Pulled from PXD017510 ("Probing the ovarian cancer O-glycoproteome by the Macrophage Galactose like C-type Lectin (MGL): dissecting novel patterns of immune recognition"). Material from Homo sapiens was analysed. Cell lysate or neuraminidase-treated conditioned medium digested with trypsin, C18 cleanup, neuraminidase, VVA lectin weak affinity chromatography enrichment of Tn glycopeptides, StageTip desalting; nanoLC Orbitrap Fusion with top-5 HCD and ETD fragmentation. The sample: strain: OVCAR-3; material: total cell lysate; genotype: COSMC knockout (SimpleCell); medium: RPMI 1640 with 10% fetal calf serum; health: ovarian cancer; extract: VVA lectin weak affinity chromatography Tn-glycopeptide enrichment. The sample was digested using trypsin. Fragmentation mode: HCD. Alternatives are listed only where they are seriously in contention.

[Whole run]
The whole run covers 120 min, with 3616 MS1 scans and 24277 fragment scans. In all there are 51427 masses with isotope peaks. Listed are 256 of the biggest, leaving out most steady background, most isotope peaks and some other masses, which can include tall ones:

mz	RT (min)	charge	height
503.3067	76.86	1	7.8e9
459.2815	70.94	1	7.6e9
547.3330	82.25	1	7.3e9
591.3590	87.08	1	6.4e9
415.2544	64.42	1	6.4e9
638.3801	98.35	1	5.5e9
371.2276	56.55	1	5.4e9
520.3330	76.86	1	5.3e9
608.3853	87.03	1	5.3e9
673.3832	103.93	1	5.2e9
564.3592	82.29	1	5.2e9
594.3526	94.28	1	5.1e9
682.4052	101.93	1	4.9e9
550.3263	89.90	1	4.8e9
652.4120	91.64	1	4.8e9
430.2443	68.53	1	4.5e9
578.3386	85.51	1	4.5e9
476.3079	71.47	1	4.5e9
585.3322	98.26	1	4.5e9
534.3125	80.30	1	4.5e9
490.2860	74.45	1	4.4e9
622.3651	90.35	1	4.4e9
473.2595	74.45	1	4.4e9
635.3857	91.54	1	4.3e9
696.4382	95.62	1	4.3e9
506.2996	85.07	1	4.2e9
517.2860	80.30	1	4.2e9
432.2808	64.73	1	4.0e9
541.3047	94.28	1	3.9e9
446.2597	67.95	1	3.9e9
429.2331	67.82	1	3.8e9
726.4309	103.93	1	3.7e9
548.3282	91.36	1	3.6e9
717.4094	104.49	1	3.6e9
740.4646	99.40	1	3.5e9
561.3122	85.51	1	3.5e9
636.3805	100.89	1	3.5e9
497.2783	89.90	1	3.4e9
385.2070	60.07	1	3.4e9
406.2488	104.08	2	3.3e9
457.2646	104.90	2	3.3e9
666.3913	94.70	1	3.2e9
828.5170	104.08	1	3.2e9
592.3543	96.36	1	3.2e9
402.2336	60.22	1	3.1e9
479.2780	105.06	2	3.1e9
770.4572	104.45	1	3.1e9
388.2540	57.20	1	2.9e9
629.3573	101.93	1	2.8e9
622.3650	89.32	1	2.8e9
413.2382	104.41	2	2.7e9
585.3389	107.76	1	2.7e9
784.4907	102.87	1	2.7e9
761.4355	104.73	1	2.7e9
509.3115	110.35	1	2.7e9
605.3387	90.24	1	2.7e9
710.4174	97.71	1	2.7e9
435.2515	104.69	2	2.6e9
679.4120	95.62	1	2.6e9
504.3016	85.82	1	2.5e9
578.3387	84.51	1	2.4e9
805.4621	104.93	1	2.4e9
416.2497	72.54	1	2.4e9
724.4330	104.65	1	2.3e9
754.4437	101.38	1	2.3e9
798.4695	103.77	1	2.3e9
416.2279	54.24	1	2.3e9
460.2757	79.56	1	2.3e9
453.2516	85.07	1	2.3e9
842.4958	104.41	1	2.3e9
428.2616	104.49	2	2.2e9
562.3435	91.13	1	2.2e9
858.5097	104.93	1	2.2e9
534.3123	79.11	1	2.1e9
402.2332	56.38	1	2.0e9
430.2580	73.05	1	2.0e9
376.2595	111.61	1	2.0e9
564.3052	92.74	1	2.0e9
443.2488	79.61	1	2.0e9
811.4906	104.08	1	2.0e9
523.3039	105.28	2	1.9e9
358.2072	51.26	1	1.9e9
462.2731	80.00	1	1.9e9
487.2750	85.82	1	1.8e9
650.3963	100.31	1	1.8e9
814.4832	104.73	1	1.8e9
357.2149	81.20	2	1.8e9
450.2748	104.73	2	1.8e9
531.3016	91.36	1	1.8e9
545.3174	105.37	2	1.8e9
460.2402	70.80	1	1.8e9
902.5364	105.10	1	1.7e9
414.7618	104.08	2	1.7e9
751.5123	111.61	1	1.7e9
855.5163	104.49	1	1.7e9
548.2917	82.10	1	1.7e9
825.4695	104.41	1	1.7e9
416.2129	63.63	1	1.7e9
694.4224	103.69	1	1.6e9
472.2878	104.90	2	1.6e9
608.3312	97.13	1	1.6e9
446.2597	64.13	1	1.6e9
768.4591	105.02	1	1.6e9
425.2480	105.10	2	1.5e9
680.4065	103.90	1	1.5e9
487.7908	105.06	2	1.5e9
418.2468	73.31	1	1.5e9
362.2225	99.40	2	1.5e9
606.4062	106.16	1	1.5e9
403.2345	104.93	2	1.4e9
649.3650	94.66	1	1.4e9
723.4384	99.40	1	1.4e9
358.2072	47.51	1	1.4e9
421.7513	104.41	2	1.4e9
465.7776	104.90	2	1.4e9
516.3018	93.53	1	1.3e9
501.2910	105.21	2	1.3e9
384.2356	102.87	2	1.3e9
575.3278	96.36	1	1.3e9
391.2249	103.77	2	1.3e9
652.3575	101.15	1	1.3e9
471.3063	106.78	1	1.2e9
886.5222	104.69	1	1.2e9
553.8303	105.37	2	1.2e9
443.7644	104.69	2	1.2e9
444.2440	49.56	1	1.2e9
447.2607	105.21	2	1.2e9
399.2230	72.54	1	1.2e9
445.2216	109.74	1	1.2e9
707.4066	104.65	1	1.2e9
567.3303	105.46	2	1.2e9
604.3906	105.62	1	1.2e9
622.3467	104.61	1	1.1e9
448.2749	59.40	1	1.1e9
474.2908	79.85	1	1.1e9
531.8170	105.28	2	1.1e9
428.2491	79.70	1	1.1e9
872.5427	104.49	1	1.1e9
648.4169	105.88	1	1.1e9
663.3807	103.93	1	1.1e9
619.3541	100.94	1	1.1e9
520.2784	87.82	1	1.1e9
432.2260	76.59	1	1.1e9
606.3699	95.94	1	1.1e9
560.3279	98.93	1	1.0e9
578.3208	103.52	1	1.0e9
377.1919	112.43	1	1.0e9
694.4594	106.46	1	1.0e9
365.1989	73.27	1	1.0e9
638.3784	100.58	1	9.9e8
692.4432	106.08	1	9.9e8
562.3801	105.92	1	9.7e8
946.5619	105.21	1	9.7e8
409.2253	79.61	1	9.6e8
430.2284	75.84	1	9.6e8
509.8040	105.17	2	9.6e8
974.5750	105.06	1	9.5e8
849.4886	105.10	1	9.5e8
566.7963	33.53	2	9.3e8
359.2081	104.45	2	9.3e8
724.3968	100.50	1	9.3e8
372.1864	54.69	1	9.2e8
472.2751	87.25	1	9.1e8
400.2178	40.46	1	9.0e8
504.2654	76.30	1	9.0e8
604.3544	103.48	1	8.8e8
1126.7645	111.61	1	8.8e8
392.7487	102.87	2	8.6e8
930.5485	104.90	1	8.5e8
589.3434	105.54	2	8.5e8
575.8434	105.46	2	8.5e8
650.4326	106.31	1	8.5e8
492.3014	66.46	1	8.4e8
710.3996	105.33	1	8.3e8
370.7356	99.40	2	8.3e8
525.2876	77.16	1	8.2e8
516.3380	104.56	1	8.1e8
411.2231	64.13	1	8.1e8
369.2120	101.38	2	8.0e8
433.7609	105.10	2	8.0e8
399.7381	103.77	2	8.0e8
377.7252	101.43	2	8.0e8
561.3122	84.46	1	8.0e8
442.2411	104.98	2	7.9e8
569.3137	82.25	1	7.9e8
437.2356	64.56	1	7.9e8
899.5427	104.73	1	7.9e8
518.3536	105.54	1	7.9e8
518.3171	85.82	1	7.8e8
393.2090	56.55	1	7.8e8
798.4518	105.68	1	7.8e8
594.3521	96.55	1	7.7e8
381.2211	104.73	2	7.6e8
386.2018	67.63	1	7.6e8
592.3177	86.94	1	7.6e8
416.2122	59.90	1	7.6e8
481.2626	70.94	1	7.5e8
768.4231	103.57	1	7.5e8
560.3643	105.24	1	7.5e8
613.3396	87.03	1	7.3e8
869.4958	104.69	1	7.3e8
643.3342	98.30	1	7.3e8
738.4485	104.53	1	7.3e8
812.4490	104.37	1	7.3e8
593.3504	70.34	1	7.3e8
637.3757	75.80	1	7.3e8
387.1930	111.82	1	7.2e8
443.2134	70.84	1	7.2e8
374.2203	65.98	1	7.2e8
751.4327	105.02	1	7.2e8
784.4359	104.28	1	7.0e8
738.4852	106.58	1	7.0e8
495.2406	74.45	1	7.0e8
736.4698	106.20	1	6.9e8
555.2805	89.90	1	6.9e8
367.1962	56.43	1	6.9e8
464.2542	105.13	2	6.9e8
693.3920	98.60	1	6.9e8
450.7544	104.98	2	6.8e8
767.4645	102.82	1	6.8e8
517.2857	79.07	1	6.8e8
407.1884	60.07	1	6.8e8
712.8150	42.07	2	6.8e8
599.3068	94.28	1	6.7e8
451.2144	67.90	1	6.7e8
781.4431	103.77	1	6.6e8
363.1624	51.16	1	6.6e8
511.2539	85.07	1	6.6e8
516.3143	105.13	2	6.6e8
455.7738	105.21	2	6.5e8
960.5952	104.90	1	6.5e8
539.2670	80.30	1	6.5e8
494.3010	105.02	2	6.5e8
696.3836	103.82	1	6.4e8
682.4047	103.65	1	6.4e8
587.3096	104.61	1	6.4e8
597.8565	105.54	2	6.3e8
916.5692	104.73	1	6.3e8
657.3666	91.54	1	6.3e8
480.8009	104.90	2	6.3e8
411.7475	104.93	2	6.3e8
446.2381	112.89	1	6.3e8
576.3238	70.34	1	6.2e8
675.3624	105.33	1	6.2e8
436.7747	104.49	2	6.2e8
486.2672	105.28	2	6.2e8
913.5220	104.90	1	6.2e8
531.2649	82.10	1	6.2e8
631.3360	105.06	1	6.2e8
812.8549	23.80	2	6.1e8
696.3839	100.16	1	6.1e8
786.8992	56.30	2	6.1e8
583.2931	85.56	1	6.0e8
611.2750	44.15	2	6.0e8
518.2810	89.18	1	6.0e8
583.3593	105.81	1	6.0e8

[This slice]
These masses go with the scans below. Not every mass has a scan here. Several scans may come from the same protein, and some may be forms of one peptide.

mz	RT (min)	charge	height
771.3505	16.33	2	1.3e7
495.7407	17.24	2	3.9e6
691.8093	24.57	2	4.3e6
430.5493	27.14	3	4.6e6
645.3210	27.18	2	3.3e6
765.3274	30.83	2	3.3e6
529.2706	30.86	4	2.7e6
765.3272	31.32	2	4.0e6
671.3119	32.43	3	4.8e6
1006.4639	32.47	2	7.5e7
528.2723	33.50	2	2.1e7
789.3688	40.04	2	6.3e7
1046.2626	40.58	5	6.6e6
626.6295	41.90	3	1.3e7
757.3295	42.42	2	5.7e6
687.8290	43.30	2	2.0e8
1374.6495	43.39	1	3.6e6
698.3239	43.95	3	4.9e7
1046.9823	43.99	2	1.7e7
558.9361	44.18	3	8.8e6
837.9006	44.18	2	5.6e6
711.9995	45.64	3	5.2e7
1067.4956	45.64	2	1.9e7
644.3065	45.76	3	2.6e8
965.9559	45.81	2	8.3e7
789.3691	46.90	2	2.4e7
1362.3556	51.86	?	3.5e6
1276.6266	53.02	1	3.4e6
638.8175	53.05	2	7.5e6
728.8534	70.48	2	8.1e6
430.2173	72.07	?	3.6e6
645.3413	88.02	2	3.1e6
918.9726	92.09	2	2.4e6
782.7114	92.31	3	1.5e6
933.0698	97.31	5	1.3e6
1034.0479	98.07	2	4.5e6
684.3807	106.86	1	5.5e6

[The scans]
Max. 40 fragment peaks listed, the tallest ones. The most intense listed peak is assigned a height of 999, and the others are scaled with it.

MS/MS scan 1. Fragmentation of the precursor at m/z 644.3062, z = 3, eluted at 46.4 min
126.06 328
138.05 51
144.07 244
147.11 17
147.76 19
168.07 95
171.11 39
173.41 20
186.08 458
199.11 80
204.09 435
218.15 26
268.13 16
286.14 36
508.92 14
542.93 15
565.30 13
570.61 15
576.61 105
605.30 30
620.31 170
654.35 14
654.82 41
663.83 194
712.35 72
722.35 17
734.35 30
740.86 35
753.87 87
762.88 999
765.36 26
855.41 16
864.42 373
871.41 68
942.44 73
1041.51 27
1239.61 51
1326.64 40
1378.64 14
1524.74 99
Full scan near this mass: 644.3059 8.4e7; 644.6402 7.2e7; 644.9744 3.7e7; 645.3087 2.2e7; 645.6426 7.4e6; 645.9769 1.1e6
Ions assigned: y1 +K = 147.11, y2 +A = 218.15, y5 +SNW = 605.30, y6 +E = 734.35, y7 +H = 871.41, y8 +A = 942.44, y9 +V = 1041.51, y11 +PT = 1239.61, y11++ = 620.31, y12 +S = 1326.64, y12++ = 663.83, y13++ +P = 712.35, b2 +TP = 199.11, b3 +S = 286.14, b7 = 654.35, b13 = 1378.64, y12-H2O++ = 654.82, b3-H2O = 268.13, b6-H2O = 565.30, a2 = 171.11, HexNAc fragment oxonium = 138.05, HexNAc fragment oxonium = 144.07, HexNAc-2H2O oxonium = 168.07, HexNAc-H2O oxonium = 186.08, HexNAc oxonium = 204.09, Y0+++ = 508.92, Y1+++ = 576.61, Y0++ = 762.88, Y1++ = 864.42, Y0 = 1524.74
Peptide candidates:
1) TPSPTVAHESNWAK with O-linked sugar of composition HexNAc2 (+406.159 Da); the site is not settled: 0.90
From: Podocalyxin (PODXL, O00592)

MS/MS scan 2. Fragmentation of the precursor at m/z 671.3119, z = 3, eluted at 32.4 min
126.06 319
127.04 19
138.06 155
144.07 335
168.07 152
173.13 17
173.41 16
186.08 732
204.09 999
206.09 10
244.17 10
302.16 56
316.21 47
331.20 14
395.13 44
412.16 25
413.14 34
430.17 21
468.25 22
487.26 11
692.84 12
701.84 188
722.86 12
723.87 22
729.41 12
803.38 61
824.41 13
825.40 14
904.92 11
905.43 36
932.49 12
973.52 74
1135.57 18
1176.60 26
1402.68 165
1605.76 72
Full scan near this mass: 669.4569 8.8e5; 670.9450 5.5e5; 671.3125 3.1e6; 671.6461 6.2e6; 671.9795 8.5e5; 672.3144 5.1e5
Ions assigned: no assignments
Peptide candidates: not identified

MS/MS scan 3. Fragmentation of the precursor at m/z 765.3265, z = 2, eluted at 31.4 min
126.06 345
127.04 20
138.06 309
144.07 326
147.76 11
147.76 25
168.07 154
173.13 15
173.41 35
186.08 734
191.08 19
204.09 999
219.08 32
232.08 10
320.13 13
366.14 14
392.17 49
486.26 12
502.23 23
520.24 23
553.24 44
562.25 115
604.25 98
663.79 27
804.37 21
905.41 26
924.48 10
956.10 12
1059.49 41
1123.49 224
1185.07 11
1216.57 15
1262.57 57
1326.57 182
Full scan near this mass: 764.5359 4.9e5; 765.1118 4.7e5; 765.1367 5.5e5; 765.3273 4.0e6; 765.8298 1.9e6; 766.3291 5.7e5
Ions assigned: y3 +GC[Carbamidomethyl]R = 392.17, y5 +PD = 604.25, b2 +M[Oxidation]A = 219.08, a2 = 191.08
Peptide candidates:
1) M[Oxidation]AT[HexNAc]T[HexNAc]VPDGC[Carbamidomethyl]R: 0.30
From: Retinoic acid-induced protein 3 (GPRC5A, Q8NFJ5), if the peptide is right

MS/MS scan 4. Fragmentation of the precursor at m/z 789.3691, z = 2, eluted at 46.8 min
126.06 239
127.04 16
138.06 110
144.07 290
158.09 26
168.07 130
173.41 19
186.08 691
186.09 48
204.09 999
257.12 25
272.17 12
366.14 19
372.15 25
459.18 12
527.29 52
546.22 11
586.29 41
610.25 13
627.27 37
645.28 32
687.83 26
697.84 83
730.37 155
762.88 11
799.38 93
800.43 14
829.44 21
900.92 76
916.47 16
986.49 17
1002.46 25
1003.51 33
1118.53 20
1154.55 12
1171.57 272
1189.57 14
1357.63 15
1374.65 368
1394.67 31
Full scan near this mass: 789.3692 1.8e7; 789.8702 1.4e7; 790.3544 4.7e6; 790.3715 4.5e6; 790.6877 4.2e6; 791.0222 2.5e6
Ions assigned: y2 +PR = 272.17, y5 +PS[HexNAc]A = 730.37, y6 +V = 829.44, y7 +S = 916.47, b2 +NA = 186.09, b3 +A = 257.12, b4 +D = 372.15, y10-H2O = 1374.65, y10-H2O++ = 687.83, a2 = 158.09
Peptide candidates:
1) NAADS[HexNAc]SVPS[HexNAc]APR: 0.50
2) NAADSS[HexNAc]VPS[HexNAc]APR: 0.15
3) N[HexNAc]AADSSVPS[HexNAc]APR: 0.15
These differ only in where the modification sits.
From: Isoform 2 of Kunitz-type protease inhibitor 2 (SPINT2, O43291-2) (or a close relative)

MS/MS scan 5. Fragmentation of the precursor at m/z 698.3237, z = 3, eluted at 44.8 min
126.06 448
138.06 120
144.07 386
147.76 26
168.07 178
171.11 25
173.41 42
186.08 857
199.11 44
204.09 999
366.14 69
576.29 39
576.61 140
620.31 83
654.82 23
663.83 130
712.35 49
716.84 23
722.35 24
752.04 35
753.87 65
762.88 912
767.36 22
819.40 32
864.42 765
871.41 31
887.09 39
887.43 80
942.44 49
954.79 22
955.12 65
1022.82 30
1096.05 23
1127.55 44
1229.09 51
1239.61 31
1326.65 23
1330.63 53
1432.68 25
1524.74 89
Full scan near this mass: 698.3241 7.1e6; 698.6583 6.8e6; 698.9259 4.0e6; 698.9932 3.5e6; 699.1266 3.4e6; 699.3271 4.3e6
Ions assigned: no assignments
Peptide candidates: unidentified

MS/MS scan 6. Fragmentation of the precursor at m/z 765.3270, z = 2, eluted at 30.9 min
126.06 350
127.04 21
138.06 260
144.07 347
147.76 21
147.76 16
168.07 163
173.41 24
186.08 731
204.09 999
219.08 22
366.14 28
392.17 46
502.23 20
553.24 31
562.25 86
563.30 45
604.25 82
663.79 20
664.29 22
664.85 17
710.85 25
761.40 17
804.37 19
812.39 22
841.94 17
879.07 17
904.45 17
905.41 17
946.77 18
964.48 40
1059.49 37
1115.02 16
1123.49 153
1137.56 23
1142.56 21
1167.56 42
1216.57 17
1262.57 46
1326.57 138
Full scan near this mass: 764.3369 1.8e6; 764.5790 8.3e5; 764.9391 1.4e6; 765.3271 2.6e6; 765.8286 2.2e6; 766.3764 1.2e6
Ions assigned: y3 +GC[Carbamidomethyl]R = 392.17, y5 +PD = 604.25, b2 +M[Oxidation]A = 219.08
Peptide candidates:
1) M[Oxidation]AT[HexNAc]T[HexNAc]VPDGC[Carbamidomethyl]R: 0.30
From: Retinoic acid-induced protein 3 (GPRC5A, Q8NFJ5), if the peptide is right

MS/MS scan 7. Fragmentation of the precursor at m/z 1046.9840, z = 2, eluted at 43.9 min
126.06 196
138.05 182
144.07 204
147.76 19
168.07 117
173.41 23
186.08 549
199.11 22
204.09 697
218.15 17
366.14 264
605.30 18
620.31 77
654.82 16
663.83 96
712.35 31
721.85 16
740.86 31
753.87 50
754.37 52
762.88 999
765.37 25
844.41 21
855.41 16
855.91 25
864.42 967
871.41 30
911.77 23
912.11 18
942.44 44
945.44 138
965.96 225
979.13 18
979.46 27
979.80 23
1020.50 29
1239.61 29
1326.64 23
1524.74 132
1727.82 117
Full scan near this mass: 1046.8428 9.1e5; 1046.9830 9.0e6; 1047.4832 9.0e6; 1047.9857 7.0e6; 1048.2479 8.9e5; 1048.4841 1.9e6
Ions assigned: y2 +AK = 218.15, y5 +SNW = 605.30, y7 +HE = 871.41, y8 +A = 942.44, y11 +PTV = 1239.61, y11++ = 620.31, y12 +S = 1326.64, y12++ = 663.83, y13++ +P = 712.35, b2 +TP = 199.11, y12-H2O++ = 654.82, HexNAc fragment oxonium = 138.05, HexNAc fragment oxonium = 144.07, HexNAc-2H2O oxonium = 168.07, HexNAc-H2O oxonium = 186.08, HexNAc oxonium = 204.09, HexHexNAc oxonium = 366.14, Y0++ = 762.88, Y1++ = 864.42, Y0 = 1524.74, Y1 = 1727.82
Peptide candidates:
1) TPSPTVAHESNWAK and O-linked sugar of composition HexNAc2Hex1 (+568.212 Da), position not fixed by the fragments: 0.90
From: Podocalyxin (PODXL, O00592)

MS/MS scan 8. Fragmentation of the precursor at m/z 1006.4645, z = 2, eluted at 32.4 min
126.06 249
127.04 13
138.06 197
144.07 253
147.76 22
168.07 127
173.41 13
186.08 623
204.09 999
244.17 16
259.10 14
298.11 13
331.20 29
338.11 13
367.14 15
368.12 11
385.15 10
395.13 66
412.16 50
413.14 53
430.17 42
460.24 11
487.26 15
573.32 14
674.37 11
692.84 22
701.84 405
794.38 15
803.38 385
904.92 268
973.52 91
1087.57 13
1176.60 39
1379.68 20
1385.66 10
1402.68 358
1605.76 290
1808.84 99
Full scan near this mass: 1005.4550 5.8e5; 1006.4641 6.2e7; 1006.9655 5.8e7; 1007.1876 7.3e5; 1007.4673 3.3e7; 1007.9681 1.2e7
Ions assigned: y2 +PK = 244.17, y3 +S = 331.20, y4 +E = 460.24, y5 +I = 573.32, y6 +T = 674.37, y9 +PTT = 973.52, y9++ = 487.26, y10 +N = 1087.57, b4 = 259.10, b6 +GN = 430.17, b5-H2O = 298.11, b6-H2O = 412.16, b6-NH3 = 413.14, HexNAc fragment oxonium = 138.06, HexNAc fragment oxonium = 144.07, HexNAc-2H2O oxonium = 168.07, HexNAc-H2O oxonium = 186.08, HexNAc oxonium = 204.09, Y0++ = 701.84, Y1++ = 803.38, Y0 = 1402.68, Y1 = 1605.76
Peptide candidates:
1) GGGSGNPTTTIESPK, carrying O-linked sugar of composition HexNAc3 (+609.238 Da) at an undetermined site: 0.90
From: Podocalyxin (PODXL, O00592)

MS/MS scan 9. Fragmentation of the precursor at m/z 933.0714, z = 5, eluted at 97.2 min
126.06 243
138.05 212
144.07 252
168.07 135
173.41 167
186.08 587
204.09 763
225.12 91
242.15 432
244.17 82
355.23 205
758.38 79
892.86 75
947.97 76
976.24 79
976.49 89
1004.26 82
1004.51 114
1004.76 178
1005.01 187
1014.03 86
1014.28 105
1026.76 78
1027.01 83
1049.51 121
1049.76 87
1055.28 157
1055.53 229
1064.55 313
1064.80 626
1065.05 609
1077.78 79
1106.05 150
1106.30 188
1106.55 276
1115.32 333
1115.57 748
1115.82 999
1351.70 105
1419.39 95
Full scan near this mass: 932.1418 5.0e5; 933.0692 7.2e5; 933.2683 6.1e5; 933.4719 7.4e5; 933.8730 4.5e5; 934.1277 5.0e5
Ions assigned: no assignments
Peptide candidates: not identified

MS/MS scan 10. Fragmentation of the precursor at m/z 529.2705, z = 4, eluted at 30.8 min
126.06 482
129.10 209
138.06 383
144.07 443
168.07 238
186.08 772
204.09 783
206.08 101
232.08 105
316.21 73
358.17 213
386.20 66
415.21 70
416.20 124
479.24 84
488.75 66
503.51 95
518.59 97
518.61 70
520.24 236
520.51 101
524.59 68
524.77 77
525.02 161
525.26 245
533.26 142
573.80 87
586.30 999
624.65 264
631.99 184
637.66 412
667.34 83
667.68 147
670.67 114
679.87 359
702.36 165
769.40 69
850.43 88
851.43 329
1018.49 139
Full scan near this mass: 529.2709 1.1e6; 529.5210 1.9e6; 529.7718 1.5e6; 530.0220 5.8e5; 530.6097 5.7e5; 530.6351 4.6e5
Ions assigned: no assignments
Peptide candidates: unknown

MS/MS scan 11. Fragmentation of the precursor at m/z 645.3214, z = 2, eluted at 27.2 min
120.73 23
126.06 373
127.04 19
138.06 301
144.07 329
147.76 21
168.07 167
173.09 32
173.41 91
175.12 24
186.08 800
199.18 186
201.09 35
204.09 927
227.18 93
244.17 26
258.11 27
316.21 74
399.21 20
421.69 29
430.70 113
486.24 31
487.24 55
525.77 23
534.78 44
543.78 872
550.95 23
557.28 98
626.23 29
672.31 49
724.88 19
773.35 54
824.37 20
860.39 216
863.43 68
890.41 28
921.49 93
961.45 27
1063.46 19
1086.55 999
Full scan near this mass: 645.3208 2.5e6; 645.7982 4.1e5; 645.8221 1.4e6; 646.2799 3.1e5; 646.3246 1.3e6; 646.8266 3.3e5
Ions assigned: y1 +R = 175.12, y3 +HS = 399.21, y4 +S = 486.24, y5 +A = 557.28, y6 +D = 672.31, y7 +T = 773.35, y8 +S = 860.39, y8++ = 430.70, y9++ +L = 487.24, b2 +LL = 227.18, y8-H2O++ = 421.69, a2 = 199.18, HexNAc fragment oxonium = 138.06, HexNAc fragment oxonium = 144.07, HexNAc-2H2O oxonium = 168.07, HexNAc-H2O oxonium = 186.08, HexNAc oxonium = 204.09, Y0++ = 543.78, Y0 = 1086.55
Peptide candidates:
1) LLSTDASHSR and O-linked sugar of composition HexNAc1 (+203.079 Da), position not fixed by the fragments: 0.90
From: Collagen alpha-1(XVII) chain (COL17A1, Q9UMD9)

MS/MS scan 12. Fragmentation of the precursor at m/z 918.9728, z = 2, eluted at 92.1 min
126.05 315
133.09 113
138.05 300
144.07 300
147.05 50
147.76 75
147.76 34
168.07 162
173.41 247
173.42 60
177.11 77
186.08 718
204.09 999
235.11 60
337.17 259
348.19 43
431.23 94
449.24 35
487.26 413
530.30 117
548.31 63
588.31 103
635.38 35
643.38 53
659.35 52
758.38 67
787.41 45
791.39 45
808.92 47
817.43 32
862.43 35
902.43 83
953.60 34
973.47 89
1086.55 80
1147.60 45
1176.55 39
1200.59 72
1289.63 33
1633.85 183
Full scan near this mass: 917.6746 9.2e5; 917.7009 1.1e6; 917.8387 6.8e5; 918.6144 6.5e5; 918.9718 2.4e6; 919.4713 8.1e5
Ions assigned: no assignments
Peptide candidates: no peptide assigned

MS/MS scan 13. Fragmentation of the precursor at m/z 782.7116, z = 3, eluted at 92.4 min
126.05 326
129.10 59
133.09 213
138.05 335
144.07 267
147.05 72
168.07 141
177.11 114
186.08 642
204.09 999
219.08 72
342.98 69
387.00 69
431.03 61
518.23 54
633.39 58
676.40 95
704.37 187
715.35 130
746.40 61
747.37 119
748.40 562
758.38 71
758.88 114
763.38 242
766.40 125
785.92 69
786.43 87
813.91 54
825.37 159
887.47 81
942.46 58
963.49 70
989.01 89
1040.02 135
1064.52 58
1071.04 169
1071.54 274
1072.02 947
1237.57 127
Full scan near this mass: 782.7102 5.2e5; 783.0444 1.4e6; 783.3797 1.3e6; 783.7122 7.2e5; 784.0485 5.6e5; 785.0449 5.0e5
Ions assigned: no assignments
Peptide candidates: unassigned

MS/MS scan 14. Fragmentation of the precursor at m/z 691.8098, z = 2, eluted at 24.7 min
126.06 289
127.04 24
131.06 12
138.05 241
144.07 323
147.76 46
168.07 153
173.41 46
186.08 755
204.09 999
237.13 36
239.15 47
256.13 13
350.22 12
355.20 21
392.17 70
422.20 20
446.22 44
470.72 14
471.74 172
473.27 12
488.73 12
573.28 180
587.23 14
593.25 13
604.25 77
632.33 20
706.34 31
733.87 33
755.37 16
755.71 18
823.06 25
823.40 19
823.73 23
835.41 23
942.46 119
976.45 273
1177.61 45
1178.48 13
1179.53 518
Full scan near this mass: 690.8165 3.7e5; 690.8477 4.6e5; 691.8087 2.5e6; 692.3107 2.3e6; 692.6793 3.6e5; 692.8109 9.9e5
Ions assigned: no assignments
Peptide candidates: no reliable match

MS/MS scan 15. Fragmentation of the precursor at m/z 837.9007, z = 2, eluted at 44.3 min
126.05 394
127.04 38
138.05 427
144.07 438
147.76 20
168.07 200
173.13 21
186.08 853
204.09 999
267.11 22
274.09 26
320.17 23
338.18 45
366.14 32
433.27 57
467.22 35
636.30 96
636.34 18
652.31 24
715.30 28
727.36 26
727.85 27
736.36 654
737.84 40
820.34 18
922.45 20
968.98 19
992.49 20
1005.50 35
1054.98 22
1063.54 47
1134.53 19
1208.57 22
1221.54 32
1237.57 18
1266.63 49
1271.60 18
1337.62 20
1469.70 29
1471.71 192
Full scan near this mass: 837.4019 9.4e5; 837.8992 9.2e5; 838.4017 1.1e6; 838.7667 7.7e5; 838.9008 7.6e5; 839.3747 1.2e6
Ions assigned: y7 = 922.45, y10 +NAT = 1208.57, y11 +E = 1337.62, y12++ +H = 737.84, b3 +SIH = 338.18, b4 +E = 467.22, b6 +NA = 652.31, b3-H2O = 320.17, a2 = 173.13
Peptide candidates:
1) SIHENATGDLAT[HexNAc]SR: 0.20
2) SIHENATGDLATS[HexNAc]R: 0.15
These differ only in where the modification sits.
From: Isoform 2 of Kunitz-type protease inhibitor 2 (SPINT2, O43291-2), if the peptide is right

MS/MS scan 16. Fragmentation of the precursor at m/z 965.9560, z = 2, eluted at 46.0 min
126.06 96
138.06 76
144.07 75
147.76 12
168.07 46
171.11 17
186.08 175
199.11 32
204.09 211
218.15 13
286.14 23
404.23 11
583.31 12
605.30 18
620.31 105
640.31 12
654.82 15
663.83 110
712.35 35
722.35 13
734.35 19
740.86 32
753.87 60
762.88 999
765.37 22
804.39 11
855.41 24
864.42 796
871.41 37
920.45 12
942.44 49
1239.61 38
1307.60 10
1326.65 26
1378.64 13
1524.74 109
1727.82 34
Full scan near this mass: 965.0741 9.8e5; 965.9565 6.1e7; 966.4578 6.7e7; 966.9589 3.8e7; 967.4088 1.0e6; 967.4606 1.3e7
Ions assigned: y2 +AK = 218.15, y3 +W = 404.23, y5 +SN = 605.30, y6 +E = 734.35, y7 +H = 871.41, y8 +A = 942.44, y11 +PTV = 1239.61, y11++ = 620.31, y12 +S = 1326.65, y12++ = 663.83, y13++ +P = 712.35, b2 +TP = 199.11, b3 +S = 286.14, b6 +PTV = 583.31, b9 +AHE = 920.45, b12 +SNW = 1307.60, b13 +A = 1378.64, y12-H2O++ = 654.82, a2 = 171.11, HexNAc fragment oxonium = 138.06, HexNAc fragment oxonium = 144.07, HexNAc-2H2O oxonium = 168.07, HexNAc-H2O oxonium = 186.08, HexNAc oxonium = 204.09, Y0++ = 762.88, Y1++ = 864.42, Y0 = 1524.74, Y1 = 1727.82
Peptide candidates:
1) TPSPTVAHESNWAK + O-linked sugar of composition HexNAc2 (+406.159 Da) (site open): 0.90
From: Podocalyxin (PODXL, O00592)

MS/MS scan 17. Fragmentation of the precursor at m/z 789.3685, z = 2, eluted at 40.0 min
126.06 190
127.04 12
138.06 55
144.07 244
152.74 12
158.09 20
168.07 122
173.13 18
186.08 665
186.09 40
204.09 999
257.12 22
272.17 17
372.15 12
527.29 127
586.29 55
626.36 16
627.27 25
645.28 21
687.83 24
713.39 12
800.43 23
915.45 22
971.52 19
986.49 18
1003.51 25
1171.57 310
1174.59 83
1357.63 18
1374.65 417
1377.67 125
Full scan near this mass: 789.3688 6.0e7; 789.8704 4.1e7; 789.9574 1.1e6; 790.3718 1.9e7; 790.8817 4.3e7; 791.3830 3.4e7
Ions assigned: y2 +PR = 272.17, y5 +PSA = 527.29, y6 +V = 626.36, y7 +S = 713.39, y8 +S = 800.43, y9 +D = 915.45, y10 +A = 986.49, b2 +NA = 186.09, b3 +A = 257.12, b4 +D = 372.15, b7 +SSV = 645.28, b7-H2O = 627.27, a2 = 158.09, HexNAc fragment oxonium = 138.06, HexNAc fragment oxonium = 144.07, HexNAc-2H2O oxonium = 168.07, HexNAc-H2O oxonium = 186.08, HexNAc oxonium = 204.09, Y0++ = 586.29, Y1++ = 687.83, Y0 = 1171.57, Y1 = 1374.65
Peptide candidates:
1) NAADSSVPSAPR and O-linked sugar of composition HexNAc2 (+406.159 Da), position not fixed by the fragments: 0.90
From: Isoform 2 of Kunitz-type protease inhibitor 2 (SPINT2, O43291-2) (or a close relative)

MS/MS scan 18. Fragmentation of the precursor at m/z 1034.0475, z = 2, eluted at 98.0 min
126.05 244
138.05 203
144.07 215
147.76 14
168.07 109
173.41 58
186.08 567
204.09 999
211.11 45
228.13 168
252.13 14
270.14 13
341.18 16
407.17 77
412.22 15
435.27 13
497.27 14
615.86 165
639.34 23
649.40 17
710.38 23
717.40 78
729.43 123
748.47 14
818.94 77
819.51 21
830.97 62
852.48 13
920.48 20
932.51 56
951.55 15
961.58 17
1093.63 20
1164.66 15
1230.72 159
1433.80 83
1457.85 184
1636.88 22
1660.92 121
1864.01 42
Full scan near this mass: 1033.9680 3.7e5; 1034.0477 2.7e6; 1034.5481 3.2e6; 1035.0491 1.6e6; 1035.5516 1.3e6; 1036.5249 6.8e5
Ions assigned: y3 +FLR = 435.27, y5 +TL = 649.40, y6 +V = 748.47, y7 +A = 819.51, y9 +AA = 961.58, y12 +PTA = 1230.72, y12++ = 615.86, b2 +VQ = 228.13, b5 +PTA = 497.27, b7 +AA = 639.34, b8 +A = 710.38, b2-NH3 = 211.11, HexNAc fragment oxonium = 138.05, HexNAc fragment oxonium = 144.07, HexNAc-2H2O oxonium = 168.07, HexNAc-H2O oxonium = 186.08, HexNAc oxonium = 204.09, Y0++ = 729.43, Y1++ = 830.97, Y0 = 1457.85, Y1 = 1660.92, PTA-H2O internal = 252.13, PTA internal = 270.14, PTAA internal = 341.18, PTAAA internal = 412.22
Peptide candidates:
1) VQPTAAAAVTLFLR with O-linked sugar of composition HexNAc3 (+609.238 Da); the site is not settled: 0.90
From: UPF0606 protein KIAA1549L (KIAA1549L, Q6ZVL6)

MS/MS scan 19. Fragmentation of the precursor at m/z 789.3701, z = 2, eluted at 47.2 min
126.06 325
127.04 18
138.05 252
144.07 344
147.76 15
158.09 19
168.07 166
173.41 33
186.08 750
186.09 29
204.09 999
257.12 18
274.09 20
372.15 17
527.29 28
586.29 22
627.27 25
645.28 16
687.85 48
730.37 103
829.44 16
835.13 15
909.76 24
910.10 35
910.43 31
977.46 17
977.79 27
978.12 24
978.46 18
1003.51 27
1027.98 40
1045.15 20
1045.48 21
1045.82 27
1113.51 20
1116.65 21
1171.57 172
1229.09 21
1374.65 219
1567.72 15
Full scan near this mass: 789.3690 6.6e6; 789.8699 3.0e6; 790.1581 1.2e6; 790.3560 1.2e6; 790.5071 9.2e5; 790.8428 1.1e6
Ions assigned: y5 = 730.37, y6 +V = 829.44, b2 +NA = 186.09, b3 +A = 257.12, b4 +D = 372.15, y10-H2O = 1374.65, a2 = 158.09
Peptide candidates:
1) NAADS[HexNAc]SVPS[HexNAc]APR: 0.20
2) NAADSS[HexNAc]VPS[HexNAc]APR: 0.15
These differ only in where the modification sits.
From: Isoform 2 of Kunitz-type protease inhibitor 2 (SPINT2, O43291-2) (or a close relative), if the peptide is right

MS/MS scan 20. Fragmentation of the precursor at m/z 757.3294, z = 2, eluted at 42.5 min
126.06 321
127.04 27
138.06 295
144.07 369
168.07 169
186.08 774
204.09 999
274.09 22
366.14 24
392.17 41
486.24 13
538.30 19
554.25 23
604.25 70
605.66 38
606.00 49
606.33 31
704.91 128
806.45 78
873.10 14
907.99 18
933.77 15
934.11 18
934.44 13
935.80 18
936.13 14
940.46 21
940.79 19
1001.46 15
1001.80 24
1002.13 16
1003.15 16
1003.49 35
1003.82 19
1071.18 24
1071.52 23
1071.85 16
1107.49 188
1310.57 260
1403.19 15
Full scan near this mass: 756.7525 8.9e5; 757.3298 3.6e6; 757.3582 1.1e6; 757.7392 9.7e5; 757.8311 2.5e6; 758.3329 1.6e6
Ions assigned: no assignments
Peptide candidates: not identified

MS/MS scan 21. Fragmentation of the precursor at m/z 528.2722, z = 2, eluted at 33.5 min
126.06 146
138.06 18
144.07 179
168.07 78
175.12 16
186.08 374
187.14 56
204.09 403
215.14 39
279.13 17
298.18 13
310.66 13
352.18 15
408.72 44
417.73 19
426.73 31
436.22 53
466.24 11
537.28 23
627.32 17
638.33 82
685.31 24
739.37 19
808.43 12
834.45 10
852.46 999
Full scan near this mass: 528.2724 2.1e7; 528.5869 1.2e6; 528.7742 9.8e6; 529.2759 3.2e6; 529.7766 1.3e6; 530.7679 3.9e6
Ions assigned: y1 +R = 175.12, y3 +QY = 466.24, y4 +A = 537.28, y5 +T = 638.33, y5-H2O++ = 310.66
Peptide candidates:
1) LT[HexNAc]TAQYR: 0.30
From: Isoform 2 of Prolyl 4-hydroxylase subunit alpha-1 (P4HA1, P13674-2) (or a close relative), if the peptide is right

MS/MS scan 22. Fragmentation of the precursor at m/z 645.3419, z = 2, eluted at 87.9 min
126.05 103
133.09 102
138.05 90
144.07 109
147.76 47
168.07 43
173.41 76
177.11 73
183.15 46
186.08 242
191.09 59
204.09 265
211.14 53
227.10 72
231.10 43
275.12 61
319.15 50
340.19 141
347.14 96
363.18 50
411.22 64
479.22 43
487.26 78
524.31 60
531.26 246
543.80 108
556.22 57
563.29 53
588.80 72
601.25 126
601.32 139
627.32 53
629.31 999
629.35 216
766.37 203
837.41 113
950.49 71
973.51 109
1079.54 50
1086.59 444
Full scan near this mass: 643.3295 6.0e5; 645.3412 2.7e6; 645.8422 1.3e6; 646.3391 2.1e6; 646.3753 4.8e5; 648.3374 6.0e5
Ions assigned: y5 = 563.29, y9 = 973.51, y9++ = 487.26, b2 +LP = 211.14, b3 +E = 340.19, b5 +LA = 524.31, a2 = 183.15, HexNAc fragment oxonium = 138.05, HexNAc fragment oxonium = 144.07, HexNAc-2H2O oxonium = 168.07, HexNAc-H2O oxonium = 186.08, HexNAc oxonium = 204.09, Y0++ = 543.80, Y0 = 1086.59, PELA internal = 411.22
Peptide candidates:
1) LPELAPS[Glycan:O-HexNAc1]GFR: 0.90
From: Tsukushi (TSKU, Q8WUA8)

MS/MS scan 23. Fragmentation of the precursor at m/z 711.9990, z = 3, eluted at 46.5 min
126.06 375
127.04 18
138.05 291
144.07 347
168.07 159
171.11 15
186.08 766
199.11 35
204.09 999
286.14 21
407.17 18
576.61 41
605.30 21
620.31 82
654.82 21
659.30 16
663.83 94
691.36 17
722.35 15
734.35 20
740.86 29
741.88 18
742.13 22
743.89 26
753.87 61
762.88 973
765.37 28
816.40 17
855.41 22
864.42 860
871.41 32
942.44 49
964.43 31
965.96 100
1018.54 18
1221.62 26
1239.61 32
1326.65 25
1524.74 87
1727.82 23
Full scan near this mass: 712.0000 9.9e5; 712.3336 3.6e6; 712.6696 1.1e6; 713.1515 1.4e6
Ions assigned: y5 = 605.30, y6 +E = 734.35, y7 +H = 871.41, y8 +A = 942.44, y11 +PTV = 1239.61, y11++ = 620.31, y12 +S = 1326.65, y12++ = 663.83, b2 +TP = 199.11, b3 +S = 286.14, y12-H2O++ = 654.82, a2 = 171.11, HexNAc fragment oxonium = 138.05, HexNAc fragment oxonium = 144.07, HexNAc-2H2O oxonium = 168.07, HexNAc-H2O oxonium = 186.08, HexNAc oxonium = 204.09, Y1+++ = 576.61, Y0++ = 762.88, Y1++ = 864.42, Y0 = 1524.74, Y1 = 1727.82
Peptide candidates:
1) TPSPTVAHESNWAK with O-linked sugar of composition HexNAc3 (+609.238 Da) (unlocalised): 0.90
From: Podocalyxin (PODXL, O00592)

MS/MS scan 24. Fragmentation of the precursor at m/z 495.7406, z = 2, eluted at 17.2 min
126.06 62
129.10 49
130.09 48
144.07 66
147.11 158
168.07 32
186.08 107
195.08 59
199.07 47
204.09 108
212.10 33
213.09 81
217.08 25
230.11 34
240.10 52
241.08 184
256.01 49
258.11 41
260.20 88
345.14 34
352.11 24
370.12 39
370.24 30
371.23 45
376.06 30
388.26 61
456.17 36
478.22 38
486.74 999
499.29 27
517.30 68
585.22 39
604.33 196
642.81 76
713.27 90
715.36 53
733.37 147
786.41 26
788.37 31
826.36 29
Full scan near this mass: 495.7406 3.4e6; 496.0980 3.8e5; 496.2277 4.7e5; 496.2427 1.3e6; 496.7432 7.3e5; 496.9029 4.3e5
Ions assigned: y1 +K = 147.11, y2 +I = 260.20, y3 +Q = 388.26, y4 +E = 517.30, y5 +S = 604.33, y6 +E = 733.37, b2 +QE = 258.11, y1-H2O = 129.10, y1-NH3 = 130.09, y3-H2O = 370.24, y3-NH3 = 371.23, y4-H2O = 499.29, y6-H2O = 715.36, b2-H2O = 240.10, b2-NH3 = 241.08, b3-NH3 = 370.12, b4-H2O = 456.17, b5-H2O = 585.22, b6-H2O = 713.27, b7-H2O = 826.36, a2 = 230.11, parent-H2O++ = 486.74, ES-H2O internal = 199.07, ES internal = 217.08, SEQ internal = 345.14
Peptide candidates:
1) QEESEQIK: 0.99
From: Keratin, type II cytoskeletal 7 (KRT7, P08729) (or a close relative)

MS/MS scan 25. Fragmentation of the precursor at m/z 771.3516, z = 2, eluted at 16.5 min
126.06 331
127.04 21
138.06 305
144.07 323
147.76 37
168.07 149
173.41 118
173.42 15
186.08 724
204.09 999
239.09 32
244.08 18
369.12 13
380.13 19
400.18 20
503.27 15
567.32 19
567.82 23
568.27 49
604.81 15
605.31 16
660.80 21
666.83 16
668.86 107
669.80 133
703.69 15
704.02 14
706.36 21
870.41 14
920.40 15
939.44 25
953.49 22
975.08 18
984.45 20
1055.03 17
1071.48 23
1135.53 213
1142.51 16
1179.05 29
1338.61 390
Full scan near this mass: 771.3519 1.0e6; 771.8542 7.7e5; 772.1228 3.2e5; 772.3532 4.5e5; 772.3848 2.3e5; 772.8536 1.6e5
Ions assigned: y6 = 984.45, y7 +S = 1071.48, y8 +A = 1142.51, b4 = 400.18
Peptide candidates:
1) VGQDASS[HexNAc]AGST[HexNAc]R: 0.15
2) VGQDASSAGS[HexNAc]T[HexNAc]R: 0.10
3) VGQDASS[HexNAc]AGS[HexNAc]TR: 0.10
These differ only in where the modification sits.
From: Ephrin-B2 (EFNB2, P52799), if the peptide is right

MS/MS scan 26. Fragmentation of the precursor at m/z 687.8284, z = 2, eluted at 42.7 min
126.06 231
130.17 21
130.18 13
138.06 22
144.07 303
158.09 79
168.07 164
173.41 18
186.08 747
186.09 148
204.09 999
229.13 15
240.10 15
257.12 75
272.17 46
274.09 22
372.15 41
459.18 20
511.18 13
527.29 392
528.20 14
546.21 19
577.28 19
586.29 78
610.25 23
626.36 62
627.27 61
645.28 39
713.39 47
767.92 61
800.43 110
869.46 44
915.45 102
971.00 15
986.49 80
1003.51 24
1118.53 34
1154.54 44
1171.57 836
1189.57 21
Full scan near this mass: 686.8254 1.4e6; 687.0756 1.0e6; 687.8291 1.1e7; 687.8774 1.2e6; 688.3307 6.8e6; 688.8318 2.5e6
Ions assigned: y2 +PR = 272.17, y5 +PSA = 527.29, y6 +V = 626.36, y7 +S = 713.39, y8 +S[HexNAc] = 1003.51, y9 +D = 1118.53, y10 +A = 1189.57, b2 +NA = 186.09, b3 +A = 257.12, b4 +D = 372.15, y10-H2O++ = 586.29, b3-NH3 = 240.10, a2 = 158.09, a3 = 229.13
Peptide candidates:
1) NAADS[HexNAc]SVPSAPR: 0.80
2) NAADSS[HexNAc]VPSAPR: 0.05
These differ only in where the modification sits.
From: Isoform 2 of Kunitz-type protease inhibitor 2 (SPINT2, O43291-2) (or a close relative)

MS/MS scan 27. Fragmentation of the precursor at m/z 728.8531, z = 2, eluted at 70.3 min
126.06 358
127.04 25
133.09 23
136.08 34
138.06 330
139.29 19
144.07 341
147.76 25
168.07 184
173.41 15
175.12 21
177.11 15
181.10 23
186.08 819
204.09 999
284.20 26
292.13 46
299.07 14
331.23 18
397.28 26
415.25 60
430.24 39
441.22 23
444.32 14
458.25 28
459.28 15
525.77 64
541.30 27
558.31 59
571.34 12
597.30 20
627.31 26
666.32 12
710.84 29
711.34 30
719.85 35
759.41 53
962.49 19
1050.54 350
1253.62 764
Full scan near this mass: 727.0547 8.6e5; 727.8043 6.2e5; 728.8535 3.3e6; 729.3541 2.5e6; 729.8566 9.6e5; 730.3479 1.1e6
Ions assigned: y1 +R = 175.12, y3 +PW = 458.25, y4 +L = 571.34, y6 +ST = 759.41, b2 +YQ = 292.13, y3-NH3 = 441.22, HexNAc fragment oxonium = 138.06, HexNAc fragment oxonium = 144.07, HexNAc-2H2O oxonium = 168.07, HexNAc-H2O oxonium = 186.08, HexNAc oxonium = 204.09, Y0++ = 525.77, Y1++ = 627.31, Y0 = 1050.54, Y1 = 1253.62, immonium Y = 136.08
Peptide candidates:
1) YQSTLPWR with O-linked sugar of composition HexNAc2 (+406.159 Da); the site is not settled: 0.90
From: Sushi domain-containing protein 5 (SUSD5, O60279)

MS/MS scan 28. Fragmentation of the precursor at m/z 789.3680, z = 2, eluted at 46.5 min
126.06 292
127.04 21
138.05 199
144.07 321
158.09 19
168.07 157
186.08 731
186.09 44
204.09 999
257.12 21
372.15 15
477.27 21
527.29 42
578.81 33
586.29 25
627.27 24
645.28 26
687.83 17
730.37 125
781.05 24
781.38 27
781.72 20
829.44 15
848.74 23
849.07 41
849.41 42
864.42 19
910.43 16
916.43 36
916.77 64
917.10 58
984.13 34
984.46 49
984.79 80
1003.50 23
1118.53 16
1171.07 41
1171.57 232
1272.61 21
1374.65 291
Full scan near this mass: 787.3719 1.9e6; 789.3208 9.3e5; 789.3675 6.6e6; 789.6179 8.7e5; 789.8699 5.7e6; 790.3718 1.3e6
Ions assigned: y5 = 730.37, y6 +V = 829.44, b2 +NA = 186.09, b3 +A = 257.12, b4 +D = 372.15, y10-H2O = 1374.65, y10-H2O++ = 687.83, a2 = 158.09
Peptide candidates:
1) NAADS[HexNAc]SVPS[HexNAc]APR: 0.20
2) NAADSS[HexNAc]VPS[HexNAc]APR: 0.15
These differ only in where the modification sits.
From: Isoform 2 of Kunitz-type protease inhibitor 2 (SPINT2, O43291-2) (or a close relative), if the peptide is right

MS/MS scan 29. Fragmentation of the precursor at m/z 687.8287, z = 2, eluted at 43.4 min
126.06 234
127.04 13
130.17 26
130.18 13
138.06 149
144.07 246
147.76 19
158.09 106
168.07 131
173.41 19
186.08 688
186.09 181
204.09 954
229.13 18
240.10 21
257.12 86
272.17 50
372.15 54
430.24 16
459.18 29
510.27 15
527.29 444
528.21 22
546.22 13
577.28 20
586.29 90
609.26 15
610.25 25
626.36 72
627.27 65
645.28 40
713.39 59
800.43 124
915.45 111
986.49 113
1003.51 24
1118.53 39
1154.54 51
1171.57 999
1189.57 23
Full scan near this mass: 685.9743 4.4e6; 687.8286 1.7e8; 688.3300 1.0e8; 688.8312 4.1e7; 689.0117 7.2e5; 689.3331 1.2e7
Ions assigned: y2 +PR = 272.17, y4 +SA = 430.24, y5 +P = 527.29, y6 +V = 626.36, y7 +S = 713.39, y8 +S = 800.43, y9 +D = 915.45, y10 +A = 986.49, b2 +NA = 186.09, b3 +A = 257.12, b4 +D = 372.15, b5 +S = 459.18, b6 +S = 546.22, b7 +V = 645.28, y5-NH3 = 510.27, b3-NH3 = 240.10, b6-H2O = 528.21, b7-H2O = 627.27, a2 = 158.09, a3 = 229.13, HexNAc fragment oxonium = 138.06, HexNAc fragment oxonium = 144.07, HexNAc-2H2O oxonium = 168.07, HexNAc-H2O oxonium = 186.08, HexNAc oxonium = 204.09, Y0++ = 586.29, Y0 = 1171.57
Peptide candidates:
1) NAADSSVPSAPR, carrying O-linked sugar of composition HexNAc1 (+203.079 Da) at an undetermined site: 0.90
From: Isoform 2 of Kunitz-type protease inhibitor 2 (SPINT2, O43291-2) (or a close relative)

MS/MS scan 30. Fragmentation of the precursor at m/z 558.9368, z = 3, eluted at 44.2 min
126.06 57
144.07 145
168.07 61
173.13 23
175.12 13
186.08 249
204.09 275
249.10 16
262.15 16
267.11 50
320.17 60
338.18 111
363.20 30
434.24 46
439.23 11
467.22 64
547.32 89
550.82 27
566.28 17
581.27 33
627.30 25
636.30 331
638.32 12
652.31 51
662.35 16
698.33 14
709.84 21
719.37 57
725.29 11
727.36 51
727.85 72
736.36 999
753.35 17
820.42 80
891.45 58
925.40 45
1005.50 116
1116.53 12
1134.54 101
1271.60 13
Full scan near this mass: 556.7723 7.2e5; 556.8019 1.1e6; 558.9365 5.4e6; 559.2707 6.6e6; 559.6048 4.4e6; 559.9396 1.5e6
Ions assigned: no assignments
Peptide candidates: no confident match

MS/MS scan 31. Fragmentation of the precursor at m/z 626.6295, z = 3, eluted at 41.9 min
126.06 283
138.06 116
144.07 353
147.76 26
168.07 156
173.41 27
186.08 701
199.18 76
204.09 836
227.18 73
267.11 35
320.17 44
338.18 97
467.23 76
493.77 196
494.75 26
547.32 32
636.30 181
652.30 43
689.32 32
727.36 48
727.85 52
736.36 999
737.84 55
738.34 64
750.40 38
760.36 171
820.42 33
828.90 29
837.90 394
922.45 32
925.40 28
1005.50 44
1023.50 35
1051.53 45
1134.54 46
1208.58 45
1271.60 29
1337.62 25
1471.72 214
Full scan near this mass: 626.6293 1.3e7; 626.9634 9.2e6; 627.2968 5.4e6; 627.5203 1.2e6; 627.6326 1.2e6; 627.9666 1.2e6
Ions assigned: y5 = 750.40, y7 +GD = 922.45, b3 +SIH = 338.18, b4 +E = 467.23, b6 +NA = 652.30, b3-H2O = 320.17
Peptide candidates:
1) SIHENAT[HexNAc]GDLAT[HexNAc]SR: 0.20
2) SIHENAT[HexNAc]GDLATS[HexNAc]R: 0.15
These differ only in where the modification sits.
From: Isoform 2 of Kunitz-type protease inhibitor 2 (SPINT2, O43291-2), if the peptide is right

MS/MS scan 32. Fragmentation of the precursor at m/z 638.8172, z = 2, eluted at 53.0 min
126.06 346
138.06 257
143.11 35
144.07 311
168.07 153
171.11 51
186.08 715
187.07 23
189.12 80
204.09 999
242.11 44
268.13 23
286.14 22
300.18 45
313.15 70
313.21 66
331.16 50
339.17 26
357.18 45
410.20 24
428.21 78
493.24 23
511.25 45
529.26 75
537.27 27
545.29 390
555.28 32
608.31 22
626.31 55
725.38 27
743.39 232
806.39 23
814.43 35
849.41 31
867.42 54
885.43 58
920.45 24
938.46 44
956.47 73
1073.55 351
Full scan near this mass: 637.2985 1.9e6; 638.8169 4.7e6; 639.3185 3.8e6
Ions assigned: y2 +AV = 189.12, y6 = 545.29, y8 +PT = 743.39, y9 +A = 814.43, b4 = 331.16, b5 +P = 428.21, b6 +T = 529.26, b7 +P = 626.31, b10 +STA = 885.43, b11 +A = 956.47, y2-H2O = 171.11, y8-H2O = 725.38, b3-H2O = 242.11, b4-H2O = 313.15, b5-H2O = 410.20, b6-H2O = 511.25, b7-H2O = 608.31, b10-H2O = 867.42, b11-H2O = 938.46, HexNAc fragment oxonium = 138.06, HexNAc fragment oxonium = 144.07, HexNAc-2H2O oxonium = 168.07, HexNAc-H2O oxonium = 186.08, HexNAc oxonium = 204.09, Y0 = 1073.55, TPS-H2O internal = 268.13, TPS internal = 286.14, STAP internal = 357.18, PTPSTA internal = 555.28
Peptide candidates:
1) ASTAPTPSTAAV with O-linked sugar of composition HexNAc1 (+203.079 Da); the site is not settled: 0.90
From: Phospholipid transfer protein (PLTP, P55058)

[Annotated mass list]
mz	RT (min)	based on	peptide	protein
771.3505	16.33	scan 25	VGQDASS[HexNAc]AGST[HexNAc]R (only a guess)	EFNB2, if the peptide is right
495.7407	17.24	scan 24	QEESEQIK	KRT7 (or a close relative)
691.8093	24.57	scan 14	not assigned	-
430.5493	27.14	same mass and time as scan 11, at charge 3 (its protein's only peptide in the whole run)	LLSTDASHSR + O-linked sugar of composition HexNAc1 (+203.079 Da) (site open)	COL17A1 (rests on one peptide)
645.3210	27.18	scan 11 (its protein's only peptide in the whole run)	LLSTDASHSR and O-linked sugar of composition HexNAc1 (+203.079 Da), position not fixed by the fragments	COL17A1 (rests on one peptide)
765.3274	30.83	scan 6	M[Oxidation]AT[HexNAc]T[HexNAc]VPDGC[Carbamidomethyl]R (only a guess)	GPRC5A, if the peptide is right
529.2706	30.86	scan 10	not assigned	-
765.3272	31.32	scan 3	M[Oxidation]AT[HexNAc]T[HexNAc]VPDGC[Carbamidomethyl]R (only a guess)	GPRC5A, if the peptide is right
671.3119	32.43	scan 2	not assigned	-
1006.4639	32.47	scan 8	GGGSGNPTTTIESPK and O-linked sugar of composition HexNAc3 (+609.238 Da), position not fixed by the fragments	PODXL
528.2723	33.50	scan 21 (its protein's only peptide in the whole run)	LT[HexNAc]TAQYR (only a guess)	P4HA1 (or a close relative), if the peptide is right (rests on one peptide)
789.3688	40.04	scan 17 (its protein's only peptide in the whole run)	NAADSSVPSAPR, carrying O-linked sugar of composition HexNAc2 (+406.159 Da) at an undetermined site	SPINT2 (or a close relative) (rests on one peptide)
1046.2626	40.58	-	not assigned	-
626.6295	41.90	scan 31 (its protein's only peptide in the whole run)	SIHENAT[HexNAc]GDLAT[HexNAc]SR (only a guess)	SPINT2, if the peptide is right (rests on one peptide)
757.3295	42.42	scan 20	not assigned	-
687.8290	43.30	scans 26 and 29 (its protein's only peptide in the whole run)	NAADSSVPSAPR plus O-linked sugar of composition HexNAc1 (+203.079 Da), site not determined	SPINT2 (or a close relative) (rests on one peptide)
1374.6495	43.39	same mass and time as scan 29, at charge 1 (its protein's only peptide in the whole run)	NAADSSVPSAPR plus O-linked sugar of composition HexNAc1 (+203.079 Da), site not determined	SPINT2 (or a close relative) (rests on one peptide)
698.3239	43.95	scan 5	not assigned	-
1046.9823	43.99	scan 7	TPSPTVAHESNWAK plus O-linked sugar of composition HexNAc2Hex1 (+568.212 Da), site not determined	PODXL
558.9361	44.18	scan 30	not assigned	-
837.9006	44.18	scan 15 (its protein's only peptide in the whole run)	SIHENATGDLAT[HexNAc]SR (only a guess)	SPINT2, if the peptide is right (rests on one peptide)
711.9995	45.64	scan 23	TPSPTVAHESNWAK + O-linked sugar of composition HexNAc3 (+609.238 Da) (site open)	PODXL
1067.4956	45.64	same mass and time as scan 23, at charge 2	TPSPTVAHESNWAK plus O-linked sugar of composition HexNAc3 (+609.238 Da), site not determined	PODXL
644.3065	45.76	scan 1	TPSPTVAHESNWAK, carrying O-linked sugar of composition HexNAc2 (+406.159 Da) at an undetermined site	PODXL
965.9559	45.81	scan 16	TPSPTVAHESNWAK with O-linked sugar of composition HexNAc2 (+406.159 Da); the site is not settled	PODXL
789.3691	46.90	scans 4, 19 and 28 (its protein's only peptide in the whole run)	NAADS[HexNAc]SVPS[HexNAc]APR (site uncertain)	SPINT2 (or a close relative) (rests on one peptide)
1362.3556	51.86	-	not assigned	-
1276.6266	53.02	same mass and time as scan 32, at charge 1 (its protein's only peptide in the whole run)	ASTAPTPSTAAV with O-linked sugar of composition HexNAc1 (+203.079 Da) (unlocalised)	PLTP (rests on one peptide)
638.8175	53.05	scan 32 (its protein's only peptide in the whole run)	ASTAPTPSTAAV with O-linked sugar of composition HexNAc1 (+203.079 Da) (unlocalised)	PLTP (rests on one peptide)
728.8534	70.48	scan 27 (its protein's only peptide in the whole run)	YQSTLPWR, carrying O-linked sugar of composition HexNAc2 (+406.159 Da) at an undetermined site	SUSD5 (rests on one peptide)
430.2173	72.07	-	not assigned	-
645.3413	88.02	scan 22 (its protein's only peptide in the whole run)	LPELAPS[Glycan:O-HexNAc1]GFR	TSKU (rests on one peptide)
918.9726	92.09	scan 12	not assigned	-
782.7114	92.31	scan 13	not assigned	-
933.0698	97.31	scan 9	not assigned	-
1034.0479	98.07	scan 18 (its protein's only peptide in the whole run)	VQPTAAAAVTLFLR + O-linked sugar of composition HexNAc3 (+609.238 Da) (site open)	KIAA1549L (rests on one peptide)
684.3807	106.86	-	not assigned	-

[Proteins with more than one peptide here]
- Scans 1, 7, 8, 16 and 23: 2 peptides of Podocalyxin (PODXL, O00592). These scans cover residues 110-124 and 330-343 of its 558 residues.